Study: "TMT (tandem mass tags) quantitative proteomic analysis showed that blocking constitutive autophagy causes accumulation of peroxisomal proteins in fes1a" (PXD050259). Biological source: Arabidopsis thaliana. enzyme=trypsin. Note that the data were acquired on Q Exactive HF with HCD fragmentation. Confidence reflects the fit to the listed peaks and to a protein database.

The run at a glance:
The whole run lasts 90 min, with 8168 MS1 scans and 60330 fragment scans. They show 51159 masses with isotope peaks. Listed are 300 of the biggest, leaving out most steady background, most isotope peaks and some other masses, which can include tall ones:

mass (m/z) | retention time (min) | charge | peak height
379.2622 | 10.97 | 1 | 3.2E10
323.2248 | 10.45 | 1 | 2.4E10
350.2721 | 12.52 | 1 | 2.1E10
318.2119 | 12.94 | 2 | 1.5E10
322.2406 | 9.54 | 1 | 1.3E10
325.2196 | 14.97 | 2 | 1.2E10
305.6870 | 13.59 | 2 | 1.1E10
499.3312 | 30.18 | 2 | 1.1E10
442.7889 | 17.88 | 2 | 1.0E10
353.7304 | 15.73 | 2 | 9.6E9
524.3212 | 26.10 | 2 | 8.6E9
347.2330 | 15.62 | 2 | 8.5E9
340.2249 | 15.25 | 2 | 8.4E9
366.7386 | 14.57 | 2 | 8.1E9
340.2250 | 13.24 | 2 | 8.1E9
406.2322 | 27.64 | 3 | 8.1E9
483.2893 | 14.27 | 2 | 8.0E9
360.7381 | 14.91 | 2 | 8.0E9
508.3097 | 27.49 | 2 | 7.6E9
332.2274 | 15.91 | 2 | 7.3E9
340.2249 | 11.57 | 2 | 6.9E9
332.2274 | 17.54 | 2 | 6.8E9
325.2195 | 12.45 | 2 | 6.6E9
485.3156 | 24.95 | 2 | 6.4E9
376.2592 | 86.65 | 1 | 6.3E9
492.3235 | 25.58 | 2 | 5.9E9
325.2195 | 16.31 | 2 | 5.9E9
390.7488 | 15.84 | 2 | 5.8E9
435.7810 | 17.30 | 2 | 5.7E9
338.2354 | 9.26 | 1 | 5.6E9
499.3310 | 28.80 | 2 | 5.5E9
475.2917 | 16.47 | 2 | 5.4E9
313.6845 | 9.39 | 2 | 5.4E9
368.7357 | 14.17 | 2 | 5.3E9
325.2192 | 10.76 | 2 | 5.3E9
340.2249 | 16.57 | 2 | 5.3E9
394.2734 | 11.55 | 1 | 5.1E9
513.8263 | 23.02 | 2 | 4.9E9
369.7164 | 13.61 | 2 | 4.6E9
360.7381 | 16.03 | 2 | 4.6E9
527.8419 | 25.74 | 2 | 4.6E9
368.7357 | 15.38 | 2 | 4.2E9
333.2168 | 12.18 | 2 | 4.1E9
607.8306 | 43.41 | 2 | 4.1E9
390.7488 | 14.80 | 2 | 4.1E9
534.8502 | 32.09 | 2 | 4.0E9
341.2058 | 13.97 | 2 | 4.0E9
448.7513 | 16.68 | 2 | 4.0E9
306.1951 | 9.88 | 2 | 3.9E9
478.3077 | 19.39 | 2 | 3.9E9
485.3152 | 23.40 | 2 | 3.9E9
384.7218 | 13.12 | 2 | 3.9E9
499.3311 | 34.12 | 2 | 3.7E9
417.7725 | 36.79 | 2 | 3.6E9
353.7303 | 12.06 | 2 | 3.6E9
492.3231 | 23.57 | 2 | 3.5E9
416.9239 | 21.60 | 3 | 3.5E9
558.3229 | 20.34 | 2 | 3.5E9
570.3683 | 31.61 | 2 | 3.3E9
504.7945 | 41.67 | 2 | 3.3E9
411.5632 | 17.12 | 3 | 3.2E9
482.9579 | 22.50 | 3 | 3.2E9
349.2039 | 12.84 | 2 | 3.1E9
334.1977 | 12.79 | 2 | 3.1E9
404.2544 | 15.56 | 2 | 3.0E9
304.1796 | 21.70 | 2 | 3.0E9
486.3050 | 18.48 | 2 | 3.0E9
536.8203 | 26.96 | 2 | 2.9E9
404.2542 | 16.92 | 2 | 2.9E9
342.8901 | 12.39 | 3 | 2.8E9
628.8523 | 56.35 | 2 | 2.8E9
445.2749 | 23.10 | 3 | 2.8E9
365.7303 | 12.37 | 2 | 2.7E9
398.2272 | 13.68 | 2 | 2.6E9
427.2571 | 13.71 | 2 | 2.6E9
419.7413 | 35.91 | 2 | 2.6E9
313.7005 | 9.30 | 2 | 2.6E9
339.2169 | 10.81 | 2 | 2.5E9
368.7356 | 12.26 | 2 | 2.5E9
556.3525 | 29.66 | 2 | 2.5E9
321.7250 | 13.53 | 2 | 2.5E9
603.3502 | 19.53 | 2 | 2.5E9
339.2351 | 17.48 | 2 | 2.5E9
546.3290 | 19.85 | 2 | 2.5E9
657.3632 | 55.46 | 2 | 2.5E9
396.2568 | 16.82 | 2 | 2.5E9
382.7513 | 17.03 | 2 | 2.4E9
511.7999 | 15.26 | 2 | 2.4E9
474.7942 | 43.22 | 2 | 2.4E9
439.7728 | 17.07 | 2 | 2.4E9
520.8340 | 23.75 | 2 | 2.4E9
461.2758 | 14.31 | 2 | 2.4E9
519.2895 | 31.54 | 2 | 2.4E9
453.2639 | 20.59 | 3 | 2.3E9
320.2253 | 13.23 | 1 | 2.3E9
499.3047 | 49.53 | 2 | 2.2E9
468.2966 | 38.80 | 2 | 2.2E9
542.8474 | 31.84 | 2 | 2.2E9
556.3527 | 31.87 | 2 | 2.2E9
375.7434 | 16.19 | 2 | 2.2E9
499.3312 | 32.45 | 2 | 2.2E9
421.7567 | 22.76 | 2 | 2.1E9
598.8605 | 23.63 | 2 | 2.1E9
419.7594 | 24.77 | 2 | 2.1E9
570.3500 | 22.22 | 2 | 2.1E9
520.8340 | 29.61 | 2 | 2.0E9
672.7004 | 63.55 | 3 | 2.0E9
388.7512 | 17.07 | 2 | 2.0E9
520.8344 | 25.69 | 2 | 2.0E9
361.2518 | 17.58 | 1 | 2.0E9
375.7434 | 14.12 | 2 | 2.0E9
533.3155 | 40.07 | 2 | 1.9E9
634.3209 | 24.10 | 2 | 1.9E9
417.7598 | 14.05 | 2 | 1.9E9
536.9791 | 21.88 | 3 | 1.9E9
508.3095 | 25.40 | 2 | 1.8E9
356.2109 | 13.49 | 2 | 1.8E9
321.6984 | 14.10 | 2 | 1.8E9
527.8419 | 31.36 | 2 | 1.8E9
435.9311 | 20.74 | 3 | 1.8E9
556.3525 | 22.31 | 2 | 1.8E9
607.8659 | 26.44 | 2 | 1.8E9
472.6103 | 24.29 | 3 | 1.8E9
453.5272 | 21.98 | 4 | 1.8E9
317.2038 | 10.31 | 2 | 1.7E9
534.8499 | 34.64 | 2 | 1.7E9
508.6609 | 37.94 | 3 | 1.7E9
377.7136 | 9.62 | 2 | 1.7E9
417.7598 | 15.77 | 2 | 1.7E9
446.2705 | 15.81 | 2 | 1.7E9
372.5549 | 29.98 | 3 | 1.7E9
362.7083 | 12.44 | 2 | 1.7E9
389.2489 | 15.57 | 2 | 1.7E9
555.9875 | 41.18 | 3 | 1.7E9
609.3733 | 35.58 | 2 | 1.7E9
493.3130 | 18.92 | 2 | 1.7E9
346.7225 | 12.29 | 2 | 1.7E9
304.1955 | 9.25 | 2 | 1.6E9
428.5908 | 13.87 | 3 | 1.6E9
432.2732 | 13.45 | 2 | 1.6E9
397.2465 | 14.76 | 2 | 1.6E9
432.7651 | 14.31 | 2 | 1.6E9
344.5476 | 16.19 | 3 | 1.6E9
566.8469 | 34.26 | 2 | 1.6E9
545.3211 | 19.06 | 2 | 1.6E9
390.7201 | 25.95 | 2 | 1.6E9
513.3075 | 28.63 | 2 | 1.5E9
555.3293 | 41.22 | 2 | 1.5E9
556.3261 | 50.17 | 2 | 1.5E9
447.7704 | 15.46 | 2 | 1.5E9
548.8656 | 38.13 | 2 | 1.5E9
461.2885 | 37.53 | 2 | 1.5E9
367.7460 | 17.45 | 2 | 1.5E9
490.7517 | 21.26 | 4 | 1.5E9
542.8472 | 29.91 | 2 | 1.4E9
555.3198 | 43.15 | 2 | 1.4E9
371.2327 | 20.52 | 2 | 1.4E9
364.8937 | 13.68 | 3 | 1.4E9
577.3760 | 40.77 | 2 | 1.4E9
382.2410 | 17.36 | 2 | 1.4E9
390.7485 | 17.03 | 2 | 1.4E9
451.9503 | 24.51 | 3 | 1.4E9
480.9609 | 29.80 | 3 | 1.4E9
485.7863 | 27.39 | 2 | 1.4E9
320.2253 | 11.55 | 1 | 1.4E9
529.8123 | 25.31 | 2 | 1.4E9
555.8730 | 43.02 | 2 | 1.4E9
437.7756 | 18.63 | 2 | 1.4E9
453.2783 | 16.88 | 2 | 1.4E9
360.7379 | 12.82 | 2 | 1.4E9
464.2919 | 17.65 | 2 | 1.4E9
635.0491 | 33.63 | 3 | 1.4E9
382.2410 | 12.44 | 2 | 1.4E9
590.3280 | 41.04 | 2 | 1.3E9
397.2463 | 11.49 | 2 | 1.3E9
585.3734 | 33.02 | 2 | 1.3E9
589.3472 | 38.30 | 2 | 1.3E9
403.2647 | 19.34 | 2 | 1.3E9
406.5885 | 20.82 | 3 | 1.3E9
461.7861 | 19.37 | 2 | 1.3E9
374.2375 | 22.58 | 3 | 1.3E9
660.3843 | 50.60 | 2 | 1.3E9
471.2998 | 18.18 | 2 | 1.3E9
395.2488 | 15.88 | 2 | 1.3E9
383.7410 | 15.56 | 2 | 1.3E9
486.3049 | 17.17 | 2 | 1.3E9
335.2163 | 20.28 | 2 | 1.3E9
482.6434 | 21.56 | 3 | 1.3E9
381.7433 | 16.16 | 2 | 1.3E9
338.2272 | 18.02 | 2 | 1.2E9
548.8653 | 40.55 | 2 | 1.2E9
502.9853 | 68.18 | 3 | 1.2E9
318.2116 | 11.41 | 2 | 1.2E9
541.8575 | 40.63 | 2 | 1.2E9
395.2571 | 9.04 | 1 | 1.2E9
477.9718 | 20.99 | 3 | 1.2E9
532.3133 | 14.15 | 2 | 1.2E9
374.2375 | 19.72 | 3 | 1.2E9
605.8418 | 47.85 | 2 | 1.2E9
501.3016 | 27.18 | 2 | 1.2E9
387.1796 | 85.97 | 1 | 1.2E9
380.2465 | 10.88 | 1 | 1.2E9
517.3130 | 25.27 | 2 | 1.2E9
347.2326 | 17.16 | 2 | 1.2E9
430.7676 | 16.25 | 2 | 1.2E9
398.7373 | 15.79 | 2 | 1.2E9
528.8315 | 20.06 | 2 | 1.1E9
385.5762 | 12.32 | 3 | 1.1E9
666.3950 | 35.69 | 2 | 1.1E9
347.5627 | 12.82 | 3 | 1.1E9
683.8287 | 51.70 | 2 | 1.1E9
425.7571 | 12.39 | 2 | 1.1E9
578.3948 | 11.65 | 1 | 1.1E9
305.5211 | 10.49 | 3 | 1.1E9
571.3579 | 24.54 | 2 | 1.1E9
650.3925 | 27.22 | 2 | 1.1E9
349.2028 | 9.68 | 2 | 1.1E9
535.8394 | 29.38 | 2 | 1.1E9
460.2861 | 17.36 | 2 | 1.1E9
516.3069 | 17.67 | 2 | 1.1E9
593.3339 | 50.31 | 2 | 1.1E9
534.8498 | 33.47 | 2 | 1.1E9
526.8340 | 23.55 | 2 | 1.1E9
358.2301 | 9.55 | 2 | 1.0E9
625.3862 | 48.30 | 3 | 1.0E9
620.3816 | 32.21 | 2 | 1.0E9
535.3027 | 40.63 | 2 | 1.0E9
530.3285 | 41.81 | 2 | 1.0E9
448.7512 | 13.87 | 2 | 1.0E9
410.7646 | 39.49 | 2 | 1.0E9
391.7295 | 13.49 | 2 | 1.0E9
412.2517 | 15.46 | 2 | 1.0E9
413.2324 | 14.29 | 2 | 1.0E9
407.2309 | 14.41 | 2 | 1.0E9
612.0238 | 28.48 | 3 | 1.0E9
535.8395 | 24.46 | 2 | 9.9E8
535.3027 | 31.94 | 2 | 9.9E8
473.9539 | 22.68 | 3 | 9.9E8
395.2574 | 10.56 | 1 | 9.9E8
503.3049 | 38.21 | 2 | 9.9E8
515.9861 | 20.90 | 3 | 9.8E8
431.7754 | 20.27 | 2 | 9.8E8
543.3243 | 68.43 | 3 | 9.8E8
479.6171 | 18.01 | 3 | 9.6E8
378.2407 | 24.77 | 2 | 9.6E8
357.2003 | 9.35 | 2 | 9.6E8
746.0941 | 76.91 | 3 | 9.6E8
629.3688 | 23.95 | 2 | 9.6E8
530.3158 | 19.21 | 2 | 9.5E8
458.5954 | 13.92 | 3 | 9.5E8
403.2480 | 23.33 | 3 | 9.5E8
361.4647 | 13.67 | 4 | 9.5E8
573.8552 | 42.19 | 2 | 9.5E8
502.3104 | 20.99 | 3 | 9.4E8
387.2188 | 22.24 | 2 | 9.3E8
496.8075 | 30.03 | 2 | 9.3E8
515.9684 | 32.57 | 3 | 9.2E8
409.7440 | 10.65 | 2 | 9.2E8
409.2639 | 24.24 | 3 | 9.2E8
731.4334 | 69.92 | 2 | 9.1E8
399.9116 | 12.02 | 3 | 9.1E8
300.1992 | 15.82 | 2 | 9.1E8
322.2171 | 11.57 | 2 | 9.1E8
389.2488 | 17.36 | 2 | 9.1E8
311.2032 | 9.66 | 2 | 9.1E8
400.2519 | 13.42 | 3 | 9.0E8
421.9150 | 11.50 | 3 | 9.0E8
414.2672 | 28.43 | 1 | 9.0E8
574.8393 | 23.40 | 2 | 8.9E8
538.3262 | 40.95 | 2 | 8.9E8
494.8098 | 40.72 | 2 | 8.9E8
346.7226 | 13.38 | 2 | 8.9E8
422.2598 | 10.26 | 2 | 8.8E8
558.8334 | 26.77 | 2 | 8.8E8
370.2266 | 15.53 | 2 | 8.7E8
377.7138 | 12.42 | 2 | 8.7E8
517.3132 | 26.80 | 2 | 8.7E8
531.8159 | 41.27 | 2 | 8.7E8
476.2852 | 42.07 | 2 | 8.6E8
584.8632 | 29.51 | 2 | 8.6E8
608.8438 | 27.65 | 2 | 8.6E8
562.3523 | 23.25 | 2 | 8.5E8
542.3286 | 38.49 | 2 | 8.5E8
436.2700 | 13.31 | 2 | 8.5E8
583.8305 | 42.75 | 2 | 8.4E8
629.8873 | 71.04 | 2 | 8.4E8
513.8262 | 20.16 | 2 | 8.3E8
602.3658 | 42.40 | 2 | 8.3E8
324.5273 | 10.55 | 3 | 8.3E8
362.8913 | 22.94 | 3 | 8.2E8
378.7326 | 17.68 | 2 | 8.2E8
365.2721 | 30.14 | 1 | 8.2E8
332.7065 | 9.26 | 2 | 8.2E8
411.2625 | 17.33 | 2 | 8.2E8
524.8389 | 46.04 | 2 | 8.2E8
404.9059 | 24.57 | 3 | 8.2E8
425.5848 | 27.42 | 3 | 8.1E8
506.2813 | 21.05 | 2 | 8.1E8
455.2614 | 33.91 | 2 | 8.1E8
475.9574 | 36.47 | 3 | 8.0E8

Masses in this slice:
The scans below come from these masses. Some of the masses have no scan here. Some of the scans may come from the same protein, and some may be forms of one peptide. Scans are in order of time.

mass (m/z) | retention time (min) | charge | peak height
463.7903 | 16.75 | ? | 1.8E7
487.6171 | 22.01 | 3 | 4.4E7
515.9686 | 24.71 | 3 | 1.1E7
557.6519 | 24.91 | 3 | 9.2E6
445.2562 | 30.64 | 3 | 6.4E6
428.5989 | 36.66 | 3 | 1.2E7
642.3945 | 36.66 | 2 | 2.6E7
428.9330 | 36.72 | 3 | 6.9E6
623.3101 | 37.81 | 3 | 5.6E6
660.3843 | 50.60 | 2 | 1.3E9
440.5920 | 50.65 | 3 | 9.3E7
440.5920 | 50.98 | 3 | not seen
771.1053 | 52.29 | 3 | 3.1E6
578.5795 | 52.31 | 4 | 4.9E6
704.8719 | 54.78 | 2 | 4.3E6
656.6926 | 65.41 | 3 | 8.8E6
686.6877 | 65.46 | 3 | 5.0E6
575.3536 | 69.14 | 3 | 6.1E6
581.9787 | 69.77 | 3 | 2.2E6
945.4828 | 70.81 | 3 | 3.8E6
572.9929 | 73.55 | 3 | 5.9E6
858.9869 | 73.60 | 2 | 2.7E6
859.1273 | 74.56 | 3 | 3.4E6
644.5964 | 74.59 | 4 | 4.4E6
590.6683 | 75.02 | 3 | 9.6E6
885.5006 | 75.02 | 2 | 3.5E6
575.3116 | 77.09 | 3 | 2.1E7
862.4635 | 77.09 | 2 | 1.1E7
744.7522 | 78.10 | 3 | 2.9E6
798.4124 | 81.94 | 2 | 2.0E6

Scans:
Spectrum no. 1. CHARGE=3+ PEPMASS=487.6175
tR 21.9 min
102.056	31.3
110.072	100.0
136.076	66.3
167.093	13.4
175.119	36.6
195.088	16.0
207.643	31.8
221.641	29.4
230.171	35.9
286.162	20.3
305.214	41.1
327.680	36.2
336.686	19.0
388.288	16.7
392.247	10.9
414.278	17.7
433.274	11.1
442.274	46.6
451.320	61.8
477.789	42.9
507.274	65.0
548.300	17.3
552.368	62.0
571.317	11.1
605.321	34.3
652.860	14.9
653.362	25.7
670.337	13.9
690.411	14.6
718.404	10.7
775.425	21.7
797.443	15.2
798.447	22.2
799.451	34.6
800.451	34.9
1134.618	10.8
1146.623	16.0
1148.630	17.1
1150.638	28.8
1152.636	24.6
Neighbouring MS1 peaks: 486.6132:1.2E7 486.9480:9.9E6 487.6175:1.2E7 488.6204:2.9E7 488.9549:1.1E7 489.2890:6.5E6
Best hit: [+304.2071]-SDYPSK[+304.2071]R
Confidence in the match: high, 90%
Marked peaks: {"175.119": "y1 +R", "477.789": "y5(2+)", "392.247": "b1 +[+304.2071]-S", "507.274": "b2 +D", "670.337": "b3 +Y", "136.076": "Imm-Y", "305.214": "whole tag"}

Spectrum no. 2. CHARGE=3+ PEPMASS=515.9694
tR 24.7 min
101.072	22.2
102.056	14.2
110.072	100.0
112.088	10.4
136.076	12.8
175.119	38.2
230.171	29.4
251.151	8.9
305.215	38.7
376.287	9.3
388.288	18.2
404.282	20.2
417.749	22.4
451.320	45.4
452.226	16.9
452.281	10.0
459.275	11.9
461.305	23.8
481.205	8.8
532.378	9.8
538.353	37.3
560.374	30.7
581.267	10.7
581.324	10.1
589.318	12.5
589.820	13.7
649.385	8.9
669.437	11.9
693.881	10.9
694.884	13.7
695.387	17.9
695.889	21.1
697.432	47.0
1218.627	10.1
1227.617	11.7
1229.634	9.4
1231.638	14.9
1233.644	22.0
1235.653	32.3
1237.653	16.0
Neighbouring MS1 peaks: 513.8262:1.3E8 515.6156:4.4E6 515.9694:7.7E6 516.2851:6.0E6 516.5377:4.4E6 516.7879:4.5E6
Best hit: [+304.2071]-VK[+304.2071]EEYNR
Confidence in the match: moderate, 75%
Could also be: none of these (very low, 25%)
Marked peaks: {"175.119": "y1 +R", "452.226": "y3 +YN", "581.267": "y4 +E", "404.282": "b1 +[+304.2071]-V", "376.287": "a1", "102.056": "Imm-E", "112.088": "Imm-R-17", "136.076": "Imm-Y", "305.215": "whole tag"}

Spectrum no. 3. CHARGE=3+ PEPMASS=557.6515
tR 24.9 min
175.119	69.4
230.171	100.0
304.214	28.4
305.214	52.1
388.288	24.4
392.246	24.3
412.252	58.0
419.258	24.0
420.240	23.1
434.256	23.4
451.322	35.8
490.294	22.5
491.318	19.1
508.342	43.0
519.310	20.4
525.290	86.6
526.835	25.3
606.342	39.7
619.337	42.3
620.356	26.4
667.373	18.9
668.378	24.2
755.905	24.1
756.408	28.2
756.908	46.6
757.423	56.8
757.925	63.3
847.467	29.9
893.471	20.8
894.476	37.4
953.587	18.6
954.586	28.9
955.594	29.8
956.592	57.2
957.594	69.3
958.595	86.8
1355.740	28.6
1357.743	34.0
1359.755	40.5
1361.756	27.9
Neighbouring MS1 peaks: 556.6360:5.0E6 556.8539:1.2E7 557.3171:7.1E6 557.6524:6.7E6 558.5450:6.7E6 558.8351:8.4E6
Best hit: [+304.2071]-NAELDSEK[+304.2071]R isolated at M+1
Confidence in the match: very high, 99%
Marked peaks: {"175.119": "y1 +R", "304.214": "y2(2+) +K[+304.2071]", "412.252": "y4(2+) +SE", "419.258": "b1 +[+304.2071]-N", "490.294": "b2 +A", "619.337": "b3 +E", "305.214": "whole tag"}

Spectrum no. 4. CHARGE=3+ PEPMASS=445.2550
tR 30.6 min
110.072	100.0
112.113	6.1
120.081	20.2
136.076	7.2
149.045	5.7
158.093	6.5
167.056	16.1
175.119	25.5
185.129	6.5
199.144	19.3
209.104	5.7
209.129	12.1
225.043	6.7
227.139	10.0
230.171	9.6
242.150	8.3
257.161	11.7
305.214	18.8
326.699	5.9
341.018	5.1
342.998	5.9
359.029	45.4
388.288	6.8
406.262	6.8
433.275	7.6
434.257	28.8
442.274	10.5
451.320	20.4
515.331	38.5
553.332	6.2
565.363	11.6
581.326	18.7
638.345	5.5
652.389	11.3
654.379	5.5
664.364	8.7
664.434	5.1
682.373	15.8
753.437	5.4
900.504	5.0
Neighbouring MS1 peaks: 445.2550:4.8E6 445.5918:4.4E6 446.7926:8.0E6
Best hit: [+304.2071]-EFTHAAVVR
Confidence in the match: very high, 99%
Marked peaks: {"175.119": "y1 +R", "515.331": "y5", "652.389": "y6 +H", "326.699": "y6(2+)", "753.437": "y7 +T", "900.504": "y8 +F", "434.257": "b1 +[+304.2071]-E", "581.326": "b2 +F", "682.373": "b3 +T", "158.093": "y1-17", "257.161": "y2-17", "664.364": "b3-18", "406.262": "a1", "553.332": "a2", "654.379": "a3", "199.144": "int. VV", "209.104": "int. HA", "242.150": "int. AAV", "110.072": "Imm-H", "120.081": "Imm-F", "305.214": "whole tag"}

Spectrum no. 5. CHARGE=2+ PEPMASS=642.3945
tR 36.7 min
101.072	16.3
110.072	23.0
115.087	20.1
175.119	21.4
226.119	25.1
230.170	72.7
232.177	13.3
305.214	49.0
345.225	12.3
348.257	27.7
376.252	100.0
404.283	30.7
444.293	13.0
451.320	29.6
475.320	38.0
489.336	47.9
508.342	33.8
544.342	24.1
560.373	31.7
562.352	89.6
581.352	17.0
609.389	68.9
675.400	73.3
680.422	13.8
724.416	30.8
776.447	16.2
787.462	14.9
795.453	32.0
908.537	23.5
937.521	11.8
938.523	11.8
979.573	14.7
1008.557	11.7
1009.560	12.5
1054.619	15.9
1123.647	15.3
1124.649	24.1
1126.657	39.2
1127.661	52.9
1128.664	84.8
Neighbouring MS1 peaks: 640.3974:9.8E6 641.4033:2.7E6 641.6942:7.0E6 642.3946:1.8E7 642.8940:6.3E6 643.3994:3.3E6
Best hit: [+304.2071]-ALADTGK[+304.2071]
Confidence in the match: very high, 99%
Marked peaks: {"451.320": "y1 +K[+304.2071]", "508.342": "y2 +G", "609.389": "y3 +T", "724.416": "y4 +D", "795.453": "y5 +A", "908.537": "y6 +L", "376.252": "b1 +[+304.2071]-A", "489.336": "b2 +L", "560.373": "b3 +A", "675.400": "b4 +D", "776.447": "b5 +T", "348.257": "a1", "305.214": "whole tag"}
Likely also present: [+304.2071]-VASPQQAQEVHVAVR [z=3] - y1 175.119, y3 345.225, y4 444.293, b2 475.320, b3 562.352, y5 581.352, y6 680.422, b5 787.462, y8 937.521, y9 1008.557

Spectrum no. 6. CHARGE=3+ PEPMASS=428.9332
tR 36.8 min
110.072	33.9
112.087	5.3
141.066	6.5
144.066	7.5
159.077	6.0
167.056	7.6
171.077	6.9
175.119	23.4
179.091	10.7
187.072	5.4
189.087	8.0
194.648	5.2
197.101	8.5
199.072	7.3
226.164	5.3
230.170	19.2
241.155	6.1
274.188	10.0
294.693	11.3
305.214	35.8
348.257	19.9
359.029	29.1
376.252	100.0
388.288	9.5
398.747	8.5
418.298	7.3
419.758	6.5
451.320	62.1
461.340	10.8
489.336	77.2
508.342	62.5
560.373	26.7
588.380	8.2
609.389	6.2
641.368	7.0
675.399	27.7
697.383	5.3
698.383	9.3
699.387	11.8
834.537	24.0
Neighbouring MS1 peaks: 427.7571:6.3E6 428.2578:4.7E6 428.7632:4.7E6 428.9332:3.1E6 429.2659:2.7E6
Best hit: [+304.2071]-ALADTGK[+304.2071] isolated at M+1
Confidence in the match: very high, 99%
Marked peaks: {"451.320": "y1 +K[+304.2071]", "226.164": "y1(2+)", "508.342": "y2 +G", "609.389": "y3 +T", "376.252": "b1 +[+304.2071]-A", "489.336": "b2 +L", "560.373": "b3 +A", "675.399": "b4 +D", "348.257": "a1", "461.340": "a2", "141.066": "int. TG-18", "159.077": "int. TG", "187.072": "int. AD", "305.214": "whole tag"}

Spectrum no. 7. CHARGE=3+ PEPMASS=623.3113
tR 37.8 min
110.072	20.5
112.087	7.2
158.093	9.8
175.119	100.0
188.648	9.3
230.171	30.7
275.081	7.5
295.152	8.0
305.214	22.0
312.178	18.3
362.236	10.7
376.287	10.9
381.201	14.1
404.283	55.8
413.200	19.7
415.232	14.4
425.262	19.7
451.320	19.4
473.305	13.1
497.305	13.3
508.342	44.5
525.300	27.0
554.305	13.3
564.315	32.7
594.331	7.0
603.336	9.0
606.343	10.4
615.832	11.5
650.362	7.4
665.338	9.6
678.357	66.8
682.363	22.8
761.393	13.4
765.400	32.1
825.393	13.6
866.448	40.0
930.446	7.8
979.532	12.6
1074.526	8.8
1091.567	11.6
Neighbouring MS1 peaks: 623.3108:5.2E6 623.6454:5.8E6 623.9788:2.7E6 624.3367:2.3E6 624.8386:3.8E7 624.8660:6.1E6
Best hit: [+304.2071]-VC[+57.0215]NM[+15.9949]LTM[+15.9949]QELHR
Confidence in the match: very high, 99%
Marked peaks: {"175.119": "y1 +R", "312.178": "y2 +H", "425.262": "y3 +L", "554.305": "y4 +E", "682.363": "y5 +Q", "930.446": "y7 +TM[+15.9949]", "404.283": "b1 +[+304.2071]-V", "564.315": "b2 +C[+57.0215]", "678.357": "b3 +N", "825.393": "b4 +M[+15.9949]", "158.093": "y1-17", "295.152": "y2-17", "665.338": "y5-17", "765.400": "y6-64", "866.448": "y7-64", "979.532": "y8-64", "761.393": "b4-64", "376.287": "a1", "650.362": "a3", "275.081": "int. C[+57.0215]N", "110.072": "Imm-H", "112.087": "Imm-R-17", "305.214": "whole tag"}

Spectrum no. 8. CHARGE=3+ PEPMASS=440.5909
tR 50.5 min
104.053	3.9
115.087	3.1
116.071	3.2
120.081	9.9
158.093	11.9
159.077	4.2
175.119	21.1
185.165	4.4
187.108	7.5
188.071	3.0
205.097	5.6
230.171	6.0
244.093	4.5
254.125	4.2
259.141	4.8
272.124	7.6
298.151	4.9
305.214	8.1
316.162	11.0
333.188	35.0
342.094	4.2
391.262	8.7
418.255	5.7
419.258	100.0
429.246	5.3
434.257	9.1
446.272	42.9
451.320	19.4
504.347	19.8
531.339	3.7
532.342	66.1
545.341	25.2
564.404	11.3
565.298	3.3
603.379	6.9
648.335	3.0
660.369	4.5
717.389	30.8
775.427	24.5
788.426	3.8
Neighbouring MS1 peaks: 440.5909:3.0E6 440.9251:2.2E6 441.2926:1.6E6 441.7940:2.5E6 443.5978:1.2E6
Best hit: [+304.2071]-NLAGDVIGTR
Confidence in the match: very high, 99%
Marked peaks: {"175.119": "y1 +R", "333.188": "y3 +GT", "446.272": "y4 +I", "545.341": "y5 +V", "660.369": "y6 +D", "717.389": "y7 +G", "788.426": "y8 +A", "419.258": "b1 +[+304.2071]-N", "532.342": "b2 +L", "603.379": "b3 +A", "775.427": "b5 +GD", "158.093": "y1-17", "259.141": "y2-17", "316.162": "y3-17", "429.246": "y4-17", "391.262": "a1", "504.347": "a2", "159.077": "int. GT", "244.093": "int. AGD", "272.124": "int. GDV", "305.214": "whole tag"}

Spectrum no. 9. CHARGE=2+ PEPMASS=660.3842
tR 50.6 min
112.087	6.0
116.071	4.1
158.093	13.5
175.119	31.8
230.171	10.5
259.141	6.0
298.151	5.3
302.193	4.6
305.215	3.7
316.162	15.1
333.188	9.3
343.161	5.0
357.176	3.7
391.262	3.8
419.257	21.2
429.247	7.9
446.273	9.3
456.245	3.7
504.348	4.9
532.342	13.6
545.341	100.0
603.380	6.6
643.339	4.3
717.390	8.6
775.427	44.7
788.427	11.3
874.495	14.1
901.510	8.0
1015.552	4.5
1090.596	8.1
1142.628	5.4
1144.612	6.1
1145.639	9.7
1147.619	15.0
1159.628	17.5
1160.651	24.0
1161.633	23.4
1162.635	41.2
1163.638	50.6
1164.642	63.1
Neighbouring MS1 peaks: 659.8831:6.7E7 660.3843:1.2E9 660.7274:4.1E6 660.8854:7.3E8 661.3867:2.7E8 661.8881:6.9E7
The same neutral mass as scan 8, in a different charge state and at about the same time. Recurring here: scan 8's b3, b5, y1, y3, y4, y5, y7 and y8.
Best hit: [+304.2071]-NLAGDVIGTR
Confidence in the match: very high, 99%
Marked peaks: {"175.119": "y1 +R", "333.188": "y3 +GT", "446.273": "y4 +I", "545.341": "y5 +V", "717.390": "y7 +GD", "788.427": "y8 +A", "901.510": "y9 +L", "419.257": "b1 +[+304.2071]-N", "532.342": "b2 +L", "603.380": "b3 +A", "775.427": "b5 +GD", "874.495": "b6 +V", "158.093": "y1-17", "259.141": "y2-17", "316.162": "y3-17", "429.247": "y4-17", "643.339": "y6-17", "391.262": "a1", "504.348": "a2", "343.161": "int. AGDV", "357.176": "int. LAGD", "112.087": "Imm-R-17", "305.215": "whole tag"}

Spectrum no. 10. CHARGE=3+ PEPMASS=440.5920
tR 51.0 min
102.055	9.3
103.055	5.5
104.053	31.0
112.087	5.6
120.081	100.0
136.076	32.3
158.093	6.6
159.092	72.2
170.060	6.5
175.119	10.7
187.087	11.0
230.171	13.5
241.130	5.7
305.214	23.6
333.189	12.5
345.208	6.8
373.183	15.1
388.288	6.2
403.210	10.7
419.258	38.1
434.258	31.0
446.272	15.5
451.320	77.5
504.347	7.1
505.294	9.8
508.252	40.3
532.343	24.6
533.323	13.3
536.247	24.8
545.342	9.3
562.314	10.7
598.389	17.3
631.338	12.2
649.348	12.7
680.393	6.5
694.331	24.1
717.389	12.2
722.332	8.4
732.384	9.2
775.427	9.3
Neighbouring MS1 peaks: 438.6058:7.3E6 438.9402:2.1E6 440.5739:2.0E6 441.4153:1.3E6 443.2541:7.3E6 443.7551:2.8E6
Same neutral mass as scan 9, in a different charge state and at about the same time. Recurring here: scan 9's b1, b2, b5, y1, y3, y4, y5 and y7.
Best hit: [+304.2071]-NLAGDVIGTR
Confidence in the match: very high, 99%
Marked peaks: {"175.119": "y1 +R", "333.189": "y3 +GT", "446.272": "y4 +I", "545.342": "y5 +V", "717.389": "y7 +GD", "419.258": "b1 +[+304.2071]-N", "532.343": "b2 +L", "775.427": "b5 +AGD", "158.093": "y1-17", "504.347": "a2", "112.087": "Imm-R-17", "305.214": "whole tag"}

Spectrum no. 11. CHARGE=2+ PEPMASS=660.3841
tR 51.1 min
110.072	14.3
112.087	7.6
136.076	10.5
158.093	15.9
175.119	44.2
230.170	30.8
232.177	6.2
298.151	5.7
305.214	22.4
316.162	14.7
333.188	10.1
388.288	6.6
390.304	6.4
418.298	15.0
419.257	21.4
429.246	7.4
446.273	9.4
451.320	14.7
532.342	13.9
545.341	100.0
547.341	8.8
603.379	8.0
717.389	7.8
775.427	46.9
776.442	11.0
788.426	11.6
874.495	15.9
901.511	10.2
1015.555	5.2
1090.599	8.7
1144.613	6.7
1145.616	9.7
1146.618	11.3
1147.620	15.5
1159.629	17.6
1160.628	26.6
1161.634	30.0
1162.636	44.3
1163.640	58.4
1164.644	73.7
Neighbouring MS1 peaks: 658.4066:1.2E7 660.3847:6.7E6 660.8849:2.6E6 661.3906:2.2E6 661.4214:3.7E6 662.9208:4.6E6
The same precursor as scan 9. Shared peaks include scan 9's b6, y1, y3, y4, y5, y7, y8 and y9.
Best hit: [+304.2071]-NLAGDVIGTR
Confidence in the match: very high, 99%
Marked peaks: {"175.119": "y1 +R", "333.188": "y3 +GT", "446.273": "y4 +I", "545.341": "y5 +V", "717.389": "y7 +GD", "788.426": "y8 +A", "901.511": "y9 +L", "419.257": "b1 +[+304.2071]-N", "532.342": "b2 +L", "603.379": "b3 +A", "775.427": "b5 +GD", "874.495": "b6 +V", "158.093": "y1-17", "316.162": "y3-17", "429.246": "y4-17", "112.087": "Imm-R-17", "305.214": "whole tag"}

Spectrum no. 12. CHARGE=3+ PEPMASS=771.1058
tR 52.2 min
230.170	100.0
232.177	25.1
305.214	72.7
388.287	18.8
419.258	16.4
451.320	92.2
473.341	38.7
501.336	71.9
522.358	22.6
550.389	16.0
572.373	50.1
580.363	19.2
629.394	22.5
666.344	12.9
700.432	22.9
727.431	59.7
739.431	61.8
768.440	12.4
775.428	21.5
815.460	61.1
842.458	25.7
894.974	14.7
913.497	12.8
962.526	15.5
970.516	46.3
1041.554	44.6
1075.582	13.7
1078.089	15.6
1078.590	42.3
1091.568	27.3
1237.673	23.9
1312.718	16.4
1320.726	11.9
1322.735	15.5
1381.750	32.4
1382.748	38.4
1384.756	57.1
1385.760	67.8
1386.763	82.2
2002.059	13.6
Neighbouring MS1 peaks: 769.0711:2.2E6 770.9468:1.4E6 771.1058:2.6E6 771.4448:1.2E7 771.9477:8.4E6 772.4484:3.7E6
Best hit: [+304.2071]-NLAGDVIGTRTEAADAK[+304.2071] isolated at M+1
Confidence in the match: moderate, 65%
Could also be: none of these (very low, 35%)
Marked peaks: {"451.320": "y1 +K[+304.2071]", "522.358": "y2 +A", "768.440": "y12(2+)", "419.258": "b1 +[+304.2071]-N", "775.428": "b5", "894.974": "b15(2+)", "1385.760": "b11-17", "305.214": "whole tag", "1386.763": "b11-17+i"}

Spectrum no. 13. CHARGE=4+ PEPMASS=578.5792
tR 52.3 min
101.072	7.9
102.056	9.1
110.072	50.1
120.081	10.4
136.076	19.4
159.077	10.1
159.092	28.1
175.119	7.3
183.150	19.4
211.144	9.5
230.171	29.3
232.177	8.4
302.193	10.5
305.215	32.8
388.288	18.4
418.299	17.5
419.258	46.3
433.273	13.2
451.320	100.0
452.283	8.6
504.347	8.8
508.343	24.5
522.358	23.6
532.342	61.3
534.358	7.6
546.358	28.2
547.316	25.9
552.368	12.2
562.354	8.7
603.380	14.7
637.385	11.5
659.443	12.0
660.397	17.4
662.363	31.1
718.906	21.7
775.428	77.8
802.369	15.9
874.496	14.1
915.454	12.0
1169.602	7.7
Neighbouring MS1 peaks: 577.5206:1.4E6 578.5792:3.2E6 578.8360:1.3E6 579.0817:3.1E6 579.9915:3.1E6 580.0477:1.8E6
Best hit: [+304.2071]-NLAGDVIGTRTEAADAK[+304.2071] isolated at M+1
Confidence in the match: very high, 99%
Marked peaks: {"451.320": "y1 +K[+304.2071]", "522.358": "y2 +A", "637.385": "y3 +D", "662.363": "y10(2+)", "718.906": "y11(2+) +I", "419.258": "b1 +[+304.2071]-N", "532.342": "b2 +L", "603.380": "b3 +A", "660.397": "b4 +G", "775.428": "b5 +D", "874.496": "b6 +V", "504.347": "a2", "159.077": "int. GT", "102.056": "Imm-E", "305.215": "whole tag"}

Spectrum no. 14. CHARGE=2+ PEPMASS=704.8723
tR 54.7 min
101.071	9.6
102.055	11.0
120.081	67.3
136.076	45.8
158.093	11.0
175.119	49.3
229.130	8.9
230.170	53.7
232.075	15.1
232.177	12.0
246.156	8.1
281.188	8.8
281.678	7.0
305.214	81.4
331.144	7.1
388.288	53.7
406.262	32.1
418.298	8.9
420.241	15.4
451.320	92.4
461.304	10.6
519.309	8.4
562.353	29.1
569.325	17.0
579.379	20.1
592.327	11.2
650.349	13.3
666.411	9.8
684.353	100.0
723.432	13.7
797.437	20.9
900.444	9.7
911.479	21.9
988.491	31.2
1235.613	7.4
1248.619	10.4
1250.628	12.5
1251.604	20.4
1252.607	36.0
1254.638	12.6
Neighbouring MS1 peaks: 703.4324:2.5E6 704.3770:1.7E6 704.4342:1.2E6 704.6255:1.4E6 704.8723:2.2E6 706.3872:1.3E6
Best hit: [+304.2071]-DVMYSYVAR isolated at M+1
Confidence in the match: very high, 99%
Marked peaks: {"175.119": "y1 +R", "246.156": "y2 +A", "988.491": "y8", "420.241": "b1 +[+304.2071]-D", "519.309": "b2 +V", "650.349": "b3 +M", "900.444": "b5 +YS", "158.093": "y1-17", "229.130": "y2-17", "136.076": "Imm-Y", "305.214": "whole tag"}

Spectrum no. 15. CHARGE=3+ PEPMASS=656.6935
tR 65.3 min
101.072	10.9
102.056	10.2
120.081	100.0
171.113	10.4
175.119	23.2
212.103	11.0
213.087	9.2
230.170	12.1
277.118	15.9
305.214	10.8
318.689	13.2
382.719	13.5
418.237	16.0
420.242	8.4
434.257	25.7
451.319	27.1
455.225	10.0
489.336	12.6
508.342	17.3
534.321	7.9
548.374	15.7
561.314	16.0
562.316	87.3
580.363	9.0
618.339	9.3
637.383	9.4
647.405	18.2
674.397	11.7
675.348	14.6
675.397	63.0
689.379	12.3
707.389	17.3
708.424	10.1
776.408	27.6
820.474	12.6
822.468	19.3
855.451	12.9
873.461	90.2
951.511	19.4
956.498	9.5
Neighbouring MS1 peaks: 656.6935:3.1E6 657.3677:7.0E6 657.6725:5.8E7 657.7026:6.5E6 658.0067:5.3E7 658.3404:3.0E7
Best hit: [+304.2071]-DLSSLPMPNEEK[+304.2071]
Confidence in the match: high, 90%
Marked peaks: {"451.319": "y1 +K[+304.2071]", "580.363": "y2 +E", "420.242": "b1 +[+304.2071]-D", "707.389": "b4 +LSS", "820.474": "b5 +L", "689.379": "b4-18", "102.056": "Imm-E", "305.214": "whole tag"}
Likely also present: [+304.2071]-EQIFEM[+15.9949]PTGGAAIMR [z=3] - y1 175.119, y5 561.314, b2 562.316, y6 618.339, b3 675.397, y8 776.408, b4 822.468, y9 873.461, b5 951.511

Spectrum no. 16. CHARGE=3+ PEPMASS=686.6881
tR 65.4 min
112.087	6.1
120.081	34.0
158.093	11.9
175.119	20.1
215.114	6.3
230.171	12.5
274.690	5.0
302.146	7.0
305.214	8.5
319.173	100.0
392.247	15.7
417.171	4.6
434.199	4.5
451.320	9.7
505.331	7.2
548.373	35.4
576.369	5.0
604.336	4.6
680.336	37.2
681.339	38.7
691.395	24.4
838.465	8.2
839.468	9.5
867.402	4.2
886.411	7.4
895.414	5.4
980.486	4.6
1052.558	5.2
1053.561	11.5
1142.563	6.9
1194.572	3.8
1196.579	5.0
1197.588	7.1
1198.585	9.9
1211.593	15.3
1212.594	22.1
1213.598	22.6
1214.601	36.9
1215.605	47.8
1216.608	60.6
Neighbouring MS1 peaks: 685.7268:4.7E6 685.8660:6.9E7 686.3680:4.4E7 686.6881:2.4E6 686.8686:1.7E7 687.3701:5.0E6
Best hit: [+304.2071]-SYDSEFGGFGSAPK[+304.2071] isolated at M+1
Confidence in the match: low, 55%
Could also be: none of these (low, 45%)
Marked peaks: {"451.320": "y1 +K[+304.2071]", "548.373": "y2 +P", "274.690": "y2(2+)", "392.247": "b1 +[+304.2071]-S", "886.411": "b5", "120.081": "Imm-F", "305.214": "whole tag"}

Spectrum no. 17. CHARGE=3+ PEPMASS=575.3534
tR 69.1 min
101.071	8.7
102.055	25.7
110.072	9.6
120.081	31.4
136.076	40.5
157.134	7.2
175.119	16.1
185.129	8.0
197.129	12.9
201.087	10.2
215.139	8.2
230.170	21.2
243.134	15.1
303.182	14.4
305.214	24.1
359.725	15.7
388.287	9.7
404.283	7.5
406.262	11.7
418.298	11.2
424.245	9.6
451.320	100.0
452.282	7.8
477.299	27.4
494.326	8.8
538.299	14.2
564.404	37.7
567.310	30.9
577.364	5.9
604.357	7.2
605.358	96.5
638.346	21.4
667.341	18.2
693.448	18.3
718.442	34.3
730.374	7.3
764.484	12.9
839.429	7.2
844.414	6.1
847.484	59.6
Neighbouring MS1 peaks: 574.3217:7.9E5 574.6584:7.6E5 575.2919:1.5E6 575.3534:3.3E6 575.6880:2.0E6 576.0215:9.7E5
Best hit: [+304.2071]-TAQLQ[+0.9840]LAEIK[+304.2071]
Confidence in the match: very high, 99%
Marked peaks: {"451.320": "y1 +K[+304.2071]", "564.404": "y2 +I", "693.448": "y3 +E", "764.484": "y4 +A", "406.262": "b1 +[+304.2071]-T", "477.299": "b2 +A", "605.358": "b3 +Q", "718.442": "b4 +L", "847.484": "b5 +Q[+0.9840]", "577.364": "a3", "157.134": "int. LA-28", "185.129": "int. LA", "201.087": "int. AE", "215.139": "int. LQ[+0.9840]-28", "243.134": "int. LQ[+0.9840]", "101.071": "Imm-Q", "102.055": "Imm-E", "305.214": "whole tag"}

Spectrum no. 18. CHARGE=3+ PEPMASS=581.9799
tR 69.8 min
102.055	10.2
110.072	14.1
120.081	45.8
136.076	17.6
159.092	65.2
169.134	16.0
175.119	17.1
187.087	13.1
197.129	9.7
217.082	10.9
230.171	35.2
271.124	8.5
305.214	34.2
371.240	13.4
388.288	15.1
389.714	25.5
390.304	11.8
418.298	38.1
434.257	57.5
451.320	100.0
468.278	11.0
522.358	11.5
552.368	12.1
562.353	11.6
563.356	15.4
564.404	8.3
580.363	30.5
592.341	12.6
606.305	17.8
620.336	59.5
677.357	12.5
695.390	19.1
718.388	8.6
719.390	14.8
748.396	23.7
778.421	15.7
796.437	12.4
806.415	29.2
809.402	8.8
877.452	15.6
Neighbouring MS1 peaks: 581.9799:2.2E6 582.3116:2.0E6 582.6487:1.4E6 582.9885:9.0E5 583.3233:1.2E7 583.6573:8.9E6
Best hit: [+304.2071]-EWWAATDEK[+304.2071]
Confidence in the match: very high, 99%
Marked peaks: {"451.320": "y1 +K[+304.2071]", "580.363": "y2 +E", "695.390": "y3 +D", "796.437": "y4 +T", "434.257": "b1 +[+304.2071]-E", "620.336": "b2 +W", "806.415": "b3 +W", "877.452": "b4 +A", "562.353": "y2-18", "389.714": "y4-18(2+)", "592.341": "a2", "778.421": "a3", "217.082": "int. TD", "102.055": "Imm-E", "159.092": "Imm-W", "305.214": "whole tag"}

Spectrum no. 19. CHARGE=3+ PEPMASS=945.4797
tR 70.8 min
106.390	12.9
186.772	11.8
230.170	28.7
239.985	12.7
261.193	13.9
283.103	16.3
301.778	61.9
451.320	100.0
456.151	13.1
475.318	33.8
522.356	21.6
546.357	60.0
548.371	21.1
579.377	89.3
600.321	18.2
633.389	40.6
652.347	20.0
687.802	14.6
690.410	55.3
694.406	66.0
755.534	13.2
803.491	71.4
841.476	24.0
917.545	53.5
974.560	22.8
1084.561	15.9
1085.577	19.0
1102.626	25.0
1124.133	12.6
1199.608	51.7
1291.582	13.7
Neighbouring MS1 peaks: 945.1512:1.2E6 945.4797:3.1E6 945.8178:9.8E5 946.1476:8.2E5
Best hit: [+304.2071]-GLASGLNGQNSSMIDGGEFDGAK[+304.2071] isolated at M+1
Confidence in the match: high, 95%
Marked peaks: {"451.320": "y1 +K[+304.2071]", "522.356": "y2 +A", "579.377": "y3 +G", "694.406": "y4 +D", "841.476": "y5 +F", "1084.561": "y8 +GGE", "475.318": "b2 +[+304.2071]-GL", "546.357": "b3 +A", "633.389": "b4 +S", "690.410": "b5 +G", "803.491": "b6 +L", "917.545": "b7 +N", "974.560": "b8 +G", "1102.626": "b9 +Q"}

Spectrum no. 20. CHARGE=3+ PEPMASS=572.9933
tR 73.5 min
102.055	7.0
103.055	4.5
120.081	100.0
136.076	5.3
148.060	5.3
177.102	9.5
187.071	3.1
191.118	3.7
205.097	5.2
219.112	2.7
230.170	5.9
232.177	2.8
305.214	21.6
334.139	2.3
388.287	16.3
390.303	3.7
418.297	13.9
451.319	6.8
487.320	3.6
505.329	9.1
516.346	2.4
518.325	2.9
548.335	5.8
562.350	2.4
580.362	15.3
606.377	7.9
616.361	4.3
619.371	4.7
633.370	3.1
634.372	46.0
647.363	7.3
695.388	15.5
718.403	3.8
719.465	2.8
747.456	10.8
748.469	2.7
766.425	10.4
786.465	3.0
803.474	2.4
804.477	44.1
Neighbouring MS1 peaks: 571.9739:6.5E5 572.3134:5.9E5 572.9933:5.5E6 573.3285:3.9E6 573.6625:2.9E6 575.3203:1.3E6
Best hit: [+304.2071]-LSELGFADK[+304.2071]E
Confidence in the match: very high, 99%
Marked peaks: {"148.060": "y1 +E", "580.362": "y2 +K[+304.2071]", "695.388": "y3 +D", "766.425": "y4 +A", "418.297": "b1 +[+304.2071]-L", "505.329": "b2 +S", "634.372": "b3 +E", "747.456": "b4 +L", "804.477": "b5 +G", "562.350": "y2-18", "487.320": "b2-18", "616.361": "b3-18", "786.465": "b5-18", "390.303": "a1", "606.377": "a3", "719.465": "a4", "177.102": "int. GF-28", "187.071": "int. AD", "191.118": "int. FA-28", "205.097": "int. GF", "219.112": "int. FA", "334.139": "int. FAD", "548.335": "int. DK[+304.2071]", "619.371": "int. ADK[+304.2071]", "102.055": "Imm-E", "120.081": "Imm-F", "305.214": "whole tag"}

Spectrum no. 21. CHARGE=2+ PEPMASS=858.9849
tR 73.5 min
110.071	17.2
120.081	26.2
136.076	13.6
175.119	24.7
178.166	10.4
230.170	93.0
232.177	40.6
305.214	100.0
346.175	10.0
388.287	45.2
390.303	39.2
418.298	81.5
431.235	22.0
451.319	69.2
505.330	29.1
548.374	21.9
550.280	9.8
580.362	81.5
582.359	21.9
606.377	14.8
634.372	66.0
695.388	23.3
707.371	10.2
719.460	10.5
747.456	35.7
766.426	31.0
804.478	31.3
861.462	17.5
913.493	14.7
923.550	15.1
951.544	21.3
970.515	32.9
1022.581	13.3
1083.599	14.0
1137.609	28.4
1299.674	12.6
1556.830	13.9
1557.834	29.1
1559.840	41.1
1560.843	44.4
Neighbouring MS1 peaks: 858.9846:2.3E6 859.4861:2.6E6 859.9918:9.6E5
The same neutral mass as scan 20, at another charge and at about the same time. Recurring here: scan 20's b1, b2, b3, b4, b5, y2, y3 and y4.
Best hit: [+304.2071]-LSELGFADK[+304.2071]E
Confidence in the match: very high, 99%
Marked peaks: {"580.362": "y2 +K[+304.2071]E", "695.388": "y3 +D", "766.426": "y4 +A", "913.493": "y5 +F", "970.515": "y6 +G", "1083.599": "y7 +L", "1299.674": "y9 +SE", "418.298": "b1 +[+304.2071]-L", "505.330": "b2 +S", "634.372": "b3 +E", "747.456": "b4 +L", "804.478": "b5 +G", "951.544": "b6 +F", "1022.581": "b7 +A", "1137.609": "b8 +D", "390.303": "a1", "606.377": "a3", "719.460": "a4", "923.550": "a6", "120.081": "Imm-F", "305.214": "whole tag"}

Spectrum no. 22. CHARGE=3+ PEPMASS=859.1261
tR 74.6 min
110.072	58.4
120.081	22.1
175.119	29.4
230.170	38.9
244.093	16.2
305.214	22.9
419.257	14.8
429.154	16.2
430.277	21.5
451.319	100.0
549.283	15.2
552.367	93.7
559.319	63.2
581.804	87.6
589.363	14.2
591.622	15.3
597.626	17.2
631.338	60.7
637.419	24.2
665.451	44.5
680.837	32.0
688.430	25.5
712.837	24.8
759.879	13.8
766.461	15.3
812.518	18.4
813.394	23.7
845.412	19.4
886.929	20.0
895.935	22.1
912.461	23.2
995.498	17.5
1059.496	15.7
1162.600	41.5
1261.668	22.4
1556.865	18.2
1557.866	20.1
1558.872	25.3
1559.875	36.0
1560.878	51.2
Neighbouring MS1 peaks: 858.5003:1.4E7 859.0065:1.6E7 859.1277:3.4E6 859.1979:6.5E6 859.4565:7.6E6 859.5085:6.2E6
Best hit: [+304.2071]-EDYTVM[+15.9949]HLDLASLESVK[+304.2071] isolated at M+1
Confidence in the match: very high, 99%
Marked peaks: {"451.319": "y1 +K[+304.2071]", "637.419": "y3 +SV", "766.461": "y4 +E", "549.283": "b2 +[+304.2071]-ED", "813.394": "b4 +YT", "912.461": "b5 +V", "1059.496": "b6 +M[+15.9949]", "712.837": "b9(2+) +HLD", "995.498": "b6-64", "110.072": "Imm-H", "305.214": "whole tag"}

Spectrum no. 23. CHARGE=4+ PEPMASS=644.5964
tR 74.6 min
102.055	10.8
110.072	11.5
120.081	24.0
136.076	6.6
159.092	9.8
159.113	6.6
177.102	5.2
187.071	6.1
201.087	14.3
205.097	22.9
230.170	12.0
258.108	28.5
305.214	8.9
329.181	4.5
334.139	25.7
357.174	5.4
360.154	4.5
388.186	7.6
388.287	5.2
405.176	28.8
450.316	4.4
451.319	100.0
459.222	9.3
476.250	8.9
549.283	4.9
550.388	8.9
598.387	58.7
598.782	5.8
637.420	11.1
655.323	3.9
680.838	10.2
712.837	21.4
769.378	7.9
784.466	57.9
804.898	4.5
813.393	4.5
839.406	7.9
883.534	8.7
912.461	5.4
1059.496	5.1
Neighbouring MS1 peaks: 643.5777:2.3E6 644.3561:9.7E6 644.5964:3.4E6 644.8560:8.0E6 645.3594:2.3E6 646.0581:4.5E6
Best hit: [+304.2071]-EDYTVM[+15.9949]HLDLASLESVK[+304.2071] isolated at M+1
Confidence in the match: very high, 99%
Marked peaks: {"451.319": "y1 +K[+304.2071]", "550.388": "y2 +V", "637.420": "y3 +S", "549.283": "b2 +[+304.2071]-ED", "813.393": "b4 +YT", "912.461": "b5 +V", "1059.496": "b6 +M[+15.9949]", "598.782": "b7(2+) +H", "655.323": "b8(2+) +L", "712.837": "b9(2+) +D", "769.378": "b10(2+) +L", "804.898": "b11(2+) +A", "839.406": "b12-18(2+)", "102.055": "Imm-E", "110.072": "Imm-H", "136.076": "Imm-Y", "305.214": "whole tag"}

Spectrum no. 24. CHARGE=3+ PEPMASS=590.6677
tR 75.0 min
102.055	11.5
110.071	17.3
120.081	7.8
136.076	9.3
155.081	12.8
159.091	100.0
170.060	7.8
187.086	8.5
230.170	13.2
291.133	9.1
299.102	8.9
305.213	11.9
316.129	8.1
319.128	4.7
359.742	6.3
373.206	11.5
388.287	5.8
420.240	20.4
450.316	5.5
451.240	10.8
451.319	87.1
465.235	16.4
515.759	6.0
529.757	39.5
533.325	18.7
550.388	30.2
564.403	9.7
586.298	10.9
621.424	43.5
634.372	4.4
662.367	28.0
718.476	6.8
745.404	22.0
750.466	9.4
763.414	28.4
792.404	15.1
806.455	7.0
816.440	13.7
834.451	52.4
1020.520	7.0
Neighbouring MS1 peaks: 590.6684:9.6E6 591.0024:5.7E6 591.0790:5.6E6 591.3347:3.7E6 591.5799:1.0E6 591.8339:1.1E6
Best hit: [+304.2071]-DIETAWEAVK[+304.2071]
Confidence in the match: very high, 99%
Marked peaks: {"451.319": "y1 +K[+304.2071]", "550.388": "y2 +V", "621.424": "y3 +A", "750.466": "y4 +E", "420.240": "b1 +[+304.2071]-D", "533.325": "b2 +I", "662.367": "b3 +E", "763.414": "b4 +T", "834.451": "b5 +A", "745.404": "b4-18", "816.440": "b5-18", "634.372": "a3", "806.455": "a5", "316.129": "int. WE", "102.055": "Imm-E", "159.091": "Imm-W", "305.213": "whole tag"}

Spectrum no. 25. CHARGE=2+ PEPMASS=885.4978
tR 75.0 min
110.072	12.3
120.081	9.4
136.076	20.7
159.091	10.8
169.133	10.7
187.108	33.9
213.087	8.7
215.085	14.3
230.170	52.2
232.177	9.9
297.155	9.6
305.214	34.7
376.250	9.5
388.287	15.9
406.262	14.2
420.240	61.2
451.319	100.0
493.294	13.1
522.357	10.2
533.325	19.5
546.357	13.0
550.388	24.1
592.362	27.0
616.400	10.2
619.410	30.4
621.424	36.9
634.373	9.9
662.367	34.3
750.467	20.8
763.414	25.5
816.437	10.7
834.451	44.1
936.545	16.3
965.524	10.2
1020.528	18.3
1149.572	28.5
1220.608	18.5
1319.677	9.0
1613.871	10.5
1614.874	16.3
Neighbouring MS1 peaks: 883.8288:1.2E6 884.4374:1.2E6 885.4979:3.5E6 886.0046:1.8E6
Same neutral mass as scan 24, in a different charge state and at about the same time. Shared peaks include that scan's b2, b3, b4, b5, y1, y2, y3 and y4.
Best hit: [+304.2071]-DIETAWEAVK[+304.2071]
Confidence in the match: very high, 99%
Marked peaks: {"451.319": "y1 +K[+304.2071]", "550.388": "y2 +V", "621.424": "y3 +A", "750.467": "y4 +E", "936.545": "y5 +W", "420.240": "b1 +[+304.2071]-D", "533.325": "b2 +I", "662.367": "b3 +E", "763.414": "b4 +T", "834.451": "b5 +A", "1020.528": "b6 +W", "1149.572": "b7 +E", "1220.608": "b8 +A", "1319.677": "b9 +V", "816.437": "b5-18", "634.373": "a3", "159.091": "Imm-W", "305.214": "whole tag"}

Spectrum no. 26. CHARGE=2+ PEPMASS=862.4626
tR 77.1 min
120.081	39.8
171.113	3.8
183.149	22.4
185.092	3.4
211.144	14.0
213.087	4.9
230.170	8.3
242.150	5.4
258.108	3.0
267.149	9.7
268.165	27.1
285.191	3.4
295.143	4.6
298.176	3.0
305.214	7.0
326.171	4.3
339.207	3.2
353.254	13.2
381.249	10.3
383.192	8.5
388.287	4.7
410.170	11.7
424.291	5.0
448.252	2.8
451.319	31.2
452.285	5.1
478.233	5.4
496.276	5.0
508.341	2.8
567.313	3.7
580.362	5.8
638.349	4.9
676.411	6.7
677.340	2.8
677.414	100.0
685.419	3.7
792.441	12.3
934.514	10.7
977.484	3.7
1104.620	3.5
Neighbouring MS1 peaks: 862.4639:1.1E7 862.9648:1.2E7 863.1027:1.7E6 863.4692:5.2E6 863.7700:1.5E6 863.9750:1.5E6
Best hit: FFDPLGLAADPEK[+304.2071]
Confidence in the match: very high, 99%
Marked peaks: {"451.319": "y1 +K[+304.2071]", "580.362": "y2 +E", "677.414": "y3 +P", "792.441": "y4 +D", "934.514": "y6 +AA", "1104.620": "y8 +GL", "295.143": "b2 +FF", "410.170": "b3 +D", "267.149": "a2", "171.113": "int. LG", "183.149": "int. PL-28", "185.092": "int. DP-28", "211.144": "int. PL", "213.087": "int. DP", "242.150": "int. GLA", "258.108": "int. AAD", "268.165": "int. PLG", "326.171": "int. DPL", "381.249": "int. PLGL", "383.192": "int. DPLG", "452.285": "int. PLGLA", "120.081": "Imm-F", "305.214": "whole tag"}

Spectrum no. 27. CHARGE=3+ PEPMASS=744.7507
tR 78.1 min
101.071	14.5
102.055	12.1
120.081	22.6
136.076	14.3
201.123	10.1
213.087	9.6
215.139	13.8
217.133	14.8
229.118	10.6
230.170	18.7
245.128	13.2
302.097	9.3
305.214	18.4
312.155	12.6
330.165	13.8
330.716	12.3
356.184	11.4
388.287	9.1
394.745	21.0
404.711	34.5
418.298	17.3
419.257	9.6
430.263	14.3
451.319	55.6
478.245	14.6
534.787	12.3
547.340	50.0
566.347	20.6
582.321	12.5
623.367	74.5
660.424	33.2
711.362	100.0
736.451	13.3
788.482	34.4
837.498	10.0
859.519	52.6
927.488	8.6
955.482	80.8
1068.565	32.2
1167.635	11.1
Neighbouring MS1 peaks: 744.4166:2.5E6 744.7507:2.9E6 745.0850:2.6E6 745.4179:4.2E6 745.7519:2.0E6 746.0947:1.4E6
Best hit: [+304.2071]-NYEPFIVVETIGDK[+304.2071]
Confidence in the match: very high, 99%
Marked peaks: {"451.319": "y1 +K[+304.2071]", "566.347": "y2 +D", "623.367": "y3 +G", "736.451": "y4 +I", "837.498": "y5 +T", "419.257": "b1 +[+304.2071]-N", "582.321": "b2 +Y", "711.362": "b3 +E", "955.482": "b5 +PF", "1068.565": "b6 +I", "1167.635": "b7 +V", "927.488": "a5", "201.123": "int. VE-28", "215.139": "int. TI", "217.133": "int. PF-28", "229.118": "int. VE", "245.128": "int. PF", "312.155": "int. VET-18", "330.165": "int. VET", "102.055": "Imm-E", "120.081": "Imm-F", "136.076": "Imm-Y", "305.214": "whole tag"}

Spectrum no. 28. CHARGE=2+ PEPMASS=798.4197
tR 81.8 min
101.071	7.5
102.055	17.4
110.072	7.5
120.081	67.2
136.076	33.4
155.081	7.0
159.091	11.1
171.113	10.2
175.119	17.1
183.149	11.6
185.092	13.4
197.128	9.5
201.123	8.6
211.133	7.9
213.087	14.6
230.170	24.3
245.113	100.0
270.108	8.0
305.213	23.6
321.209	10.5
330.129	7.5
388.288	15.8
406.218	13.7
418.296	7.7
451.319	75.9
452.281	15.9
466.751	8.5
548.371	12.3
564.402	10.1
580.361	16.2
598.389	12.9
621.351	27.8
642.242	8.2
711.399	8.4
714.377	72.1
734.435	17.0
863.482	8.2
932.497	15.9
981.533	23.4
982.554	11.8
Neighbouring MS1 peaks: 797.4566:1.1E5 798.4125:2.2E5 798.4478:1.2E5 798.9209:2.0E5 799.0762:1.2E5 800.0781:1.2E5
Best hit: [+304.2071]-FFDPLGLAADPE
Confidence in the match: low, 50%
Could also be: none of these (low, 50%)
Marked peaks: {"245.113": "y2 +PE", "452.281": "b1 +[+304.2071]-F", "714.377": "b3 +FD", "981.533": "b6 +PLG", "102.055": "Imm-E", "120.081": "Imm-F", "305.213": "whole tag"}

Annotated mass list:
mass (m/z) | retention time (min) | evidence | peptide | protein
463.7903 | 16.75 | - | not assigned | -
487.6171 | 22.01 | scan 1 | [+304.2071]-SDYPSK[+304.2071]R | PORC (or a close relative)
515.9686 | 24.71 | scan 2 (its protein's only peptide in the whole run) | [+304.2071]-VK[+304.2071]EEYNR (uncertain) | TMPIT-like protein (A0A178V3Y1), if the peptide is right (rests on one peptide)
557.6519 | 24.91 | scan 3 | [+304.2071]-NAELDSEK[+304.2071]R isolated at M+1 | LHCB4.1 (or a close relative)
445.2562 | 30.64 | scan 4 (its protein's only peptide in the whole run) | [+304.2071]-EFTHAAVVR | mitogen-activated protein kinase kinase kinase (A0A7G2ECS2) (rests on one peptide)
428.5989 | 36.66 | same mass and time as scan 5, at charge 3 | [+304.2071]-ALADTGK[+304.2071] | PORC
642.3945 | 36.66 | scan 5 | [+304.2071]-ALADTGK[+304.2071] | PORC
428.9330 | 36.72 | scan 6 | [+304.2071]-ALADTGK[+304.2071] isolated at M+1 | PORC
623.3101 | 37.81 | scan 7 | [+304.2071]-VC[+57.0215]NM[+15.9949]LTM[+15.9949]QELHR | PORC
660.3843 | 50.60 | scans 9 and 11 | [+304.2071]-NLAGDVIGTR | LHCB4.1
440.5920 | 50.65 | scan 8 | [+304.2071]-NLAGDVIGTR | LHCB4.1
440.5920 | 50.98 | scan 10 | [+304.2071]-NLAGDVIGTR | LHCB4.1
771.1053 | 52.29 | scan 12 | [+304.2071]-NLAGDVIGTRTEAADAK[+304.2071] isolated at M+1 (uncertain) | LHCB4.1, if the peptide is right
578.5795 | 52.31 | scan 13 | [+304.2071]-NLAGDVIGTRTEAADAK[+304.2071] isolated at M+1 | LHCB4.1
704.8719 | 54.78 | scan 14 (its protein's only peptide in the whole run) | [+304.2071]-DVMYSYVAR isolated at M+1 | hypothetical protein (A0A7G2EZS6) (rests on one peptide)
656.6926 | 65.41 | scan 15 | [+304.2071]-DLSSLPMPNEEK[+304.2071] | HBP5
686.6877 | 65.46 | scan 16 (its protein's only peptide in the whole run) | [+304.2071]-SYDSEFGGFGSAPK[+304.2071] isolated at M+1 (uncertain) | hypothetical protein (A0A7G2EZS6), if the peptide is right (rests on one peptide)
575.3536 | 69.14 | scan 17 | [+304.2071]-TAQLQ[+0.9840]LAEIK[+304.2071] | LHCB4.1
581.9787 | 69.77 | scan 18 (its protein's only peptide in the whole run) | [+304.2071]-EWWAATDEK[+304.2071] | T25K16.16 (Q9MAL8) (rests on one peptide)
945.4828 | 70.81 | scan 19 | [+304.2071]-GLASGLNGQNSSMIDGGEFDGAK[+304.2071] isolated at M+1 | PORC
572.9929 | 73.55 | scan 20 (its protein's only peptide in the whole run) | [+304.2071]-LSELGFADK[+304.2071]E | APX2 (rests on one peptide)
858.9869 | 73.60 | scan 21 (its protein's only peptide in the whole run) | [+304.2071]-LSELGFADK[+304.2071]E | APX2 (rests on one peptide)
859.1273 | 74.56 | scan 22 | [+304.2071]-EDYTVM[+15.9949]HLDLASLESVK[+304.2071] isolated at M+1 | PORC
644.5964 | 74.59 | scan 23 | [+304.2071]-EDYTVM[+15.9949]HLDLASLESVK[+304.2071] isolated at M+1 | PORC
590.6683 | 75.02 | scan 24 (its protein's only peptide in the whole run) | [+304.2071]-DIETAWEAVK[+304.2071] | IPMS2 (rests on one peptide)
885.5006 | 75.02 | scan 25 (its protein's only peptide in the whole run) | [+304.2071]-DIETAWEAVK[+304.2071] | IPMS2 (rests on one peptide)
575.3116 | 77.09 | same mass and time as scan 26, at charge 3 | FFDPLGLAADPEK[+304.2071] | LHCB4.1
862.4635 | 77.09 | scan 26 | FFDPLGLAADPEK[+304.2071] | LHCB4.1
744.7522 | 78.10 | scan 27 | [+304.2071]-NYEPFIVVETIGDK[+304.2071] | HBP5
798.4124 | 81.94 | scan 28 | [+304.2071]-FFDPLGLAADPE (uncertain) | LHCB4.1, if the peptide is right

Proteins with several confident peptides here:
- Scans 1, 5, 6, 7, 19, 22 and 23: 5 peptides of Protochlorophyllide reductase C, chloroplastic (PORC, O48741). These scans cover residues 108-114, 139-155, 217-223, 252-274 and 281-292 of its 401 residues. 1 of the peptides could also come from a close relative.
- Scans 3, 8, 9, 10, 11, 13, 17 and 26: 5 peptides of Chlorophyll a-b binding protein CP29.1, chloroplastic (LHCB4.1, Q07473). These scans cover residues 104-120, 207-215 and 222-244 of its 290 residues. 1 of the peptides could also come from a close relative. Scans 12 and 28 may belong here too.
- Scans 15 and 27: 2 peptides of SOUL heme-binding family protein (HBP5, F4K452). These scans cover residues 223-236 and 290-301 of its 395 residues.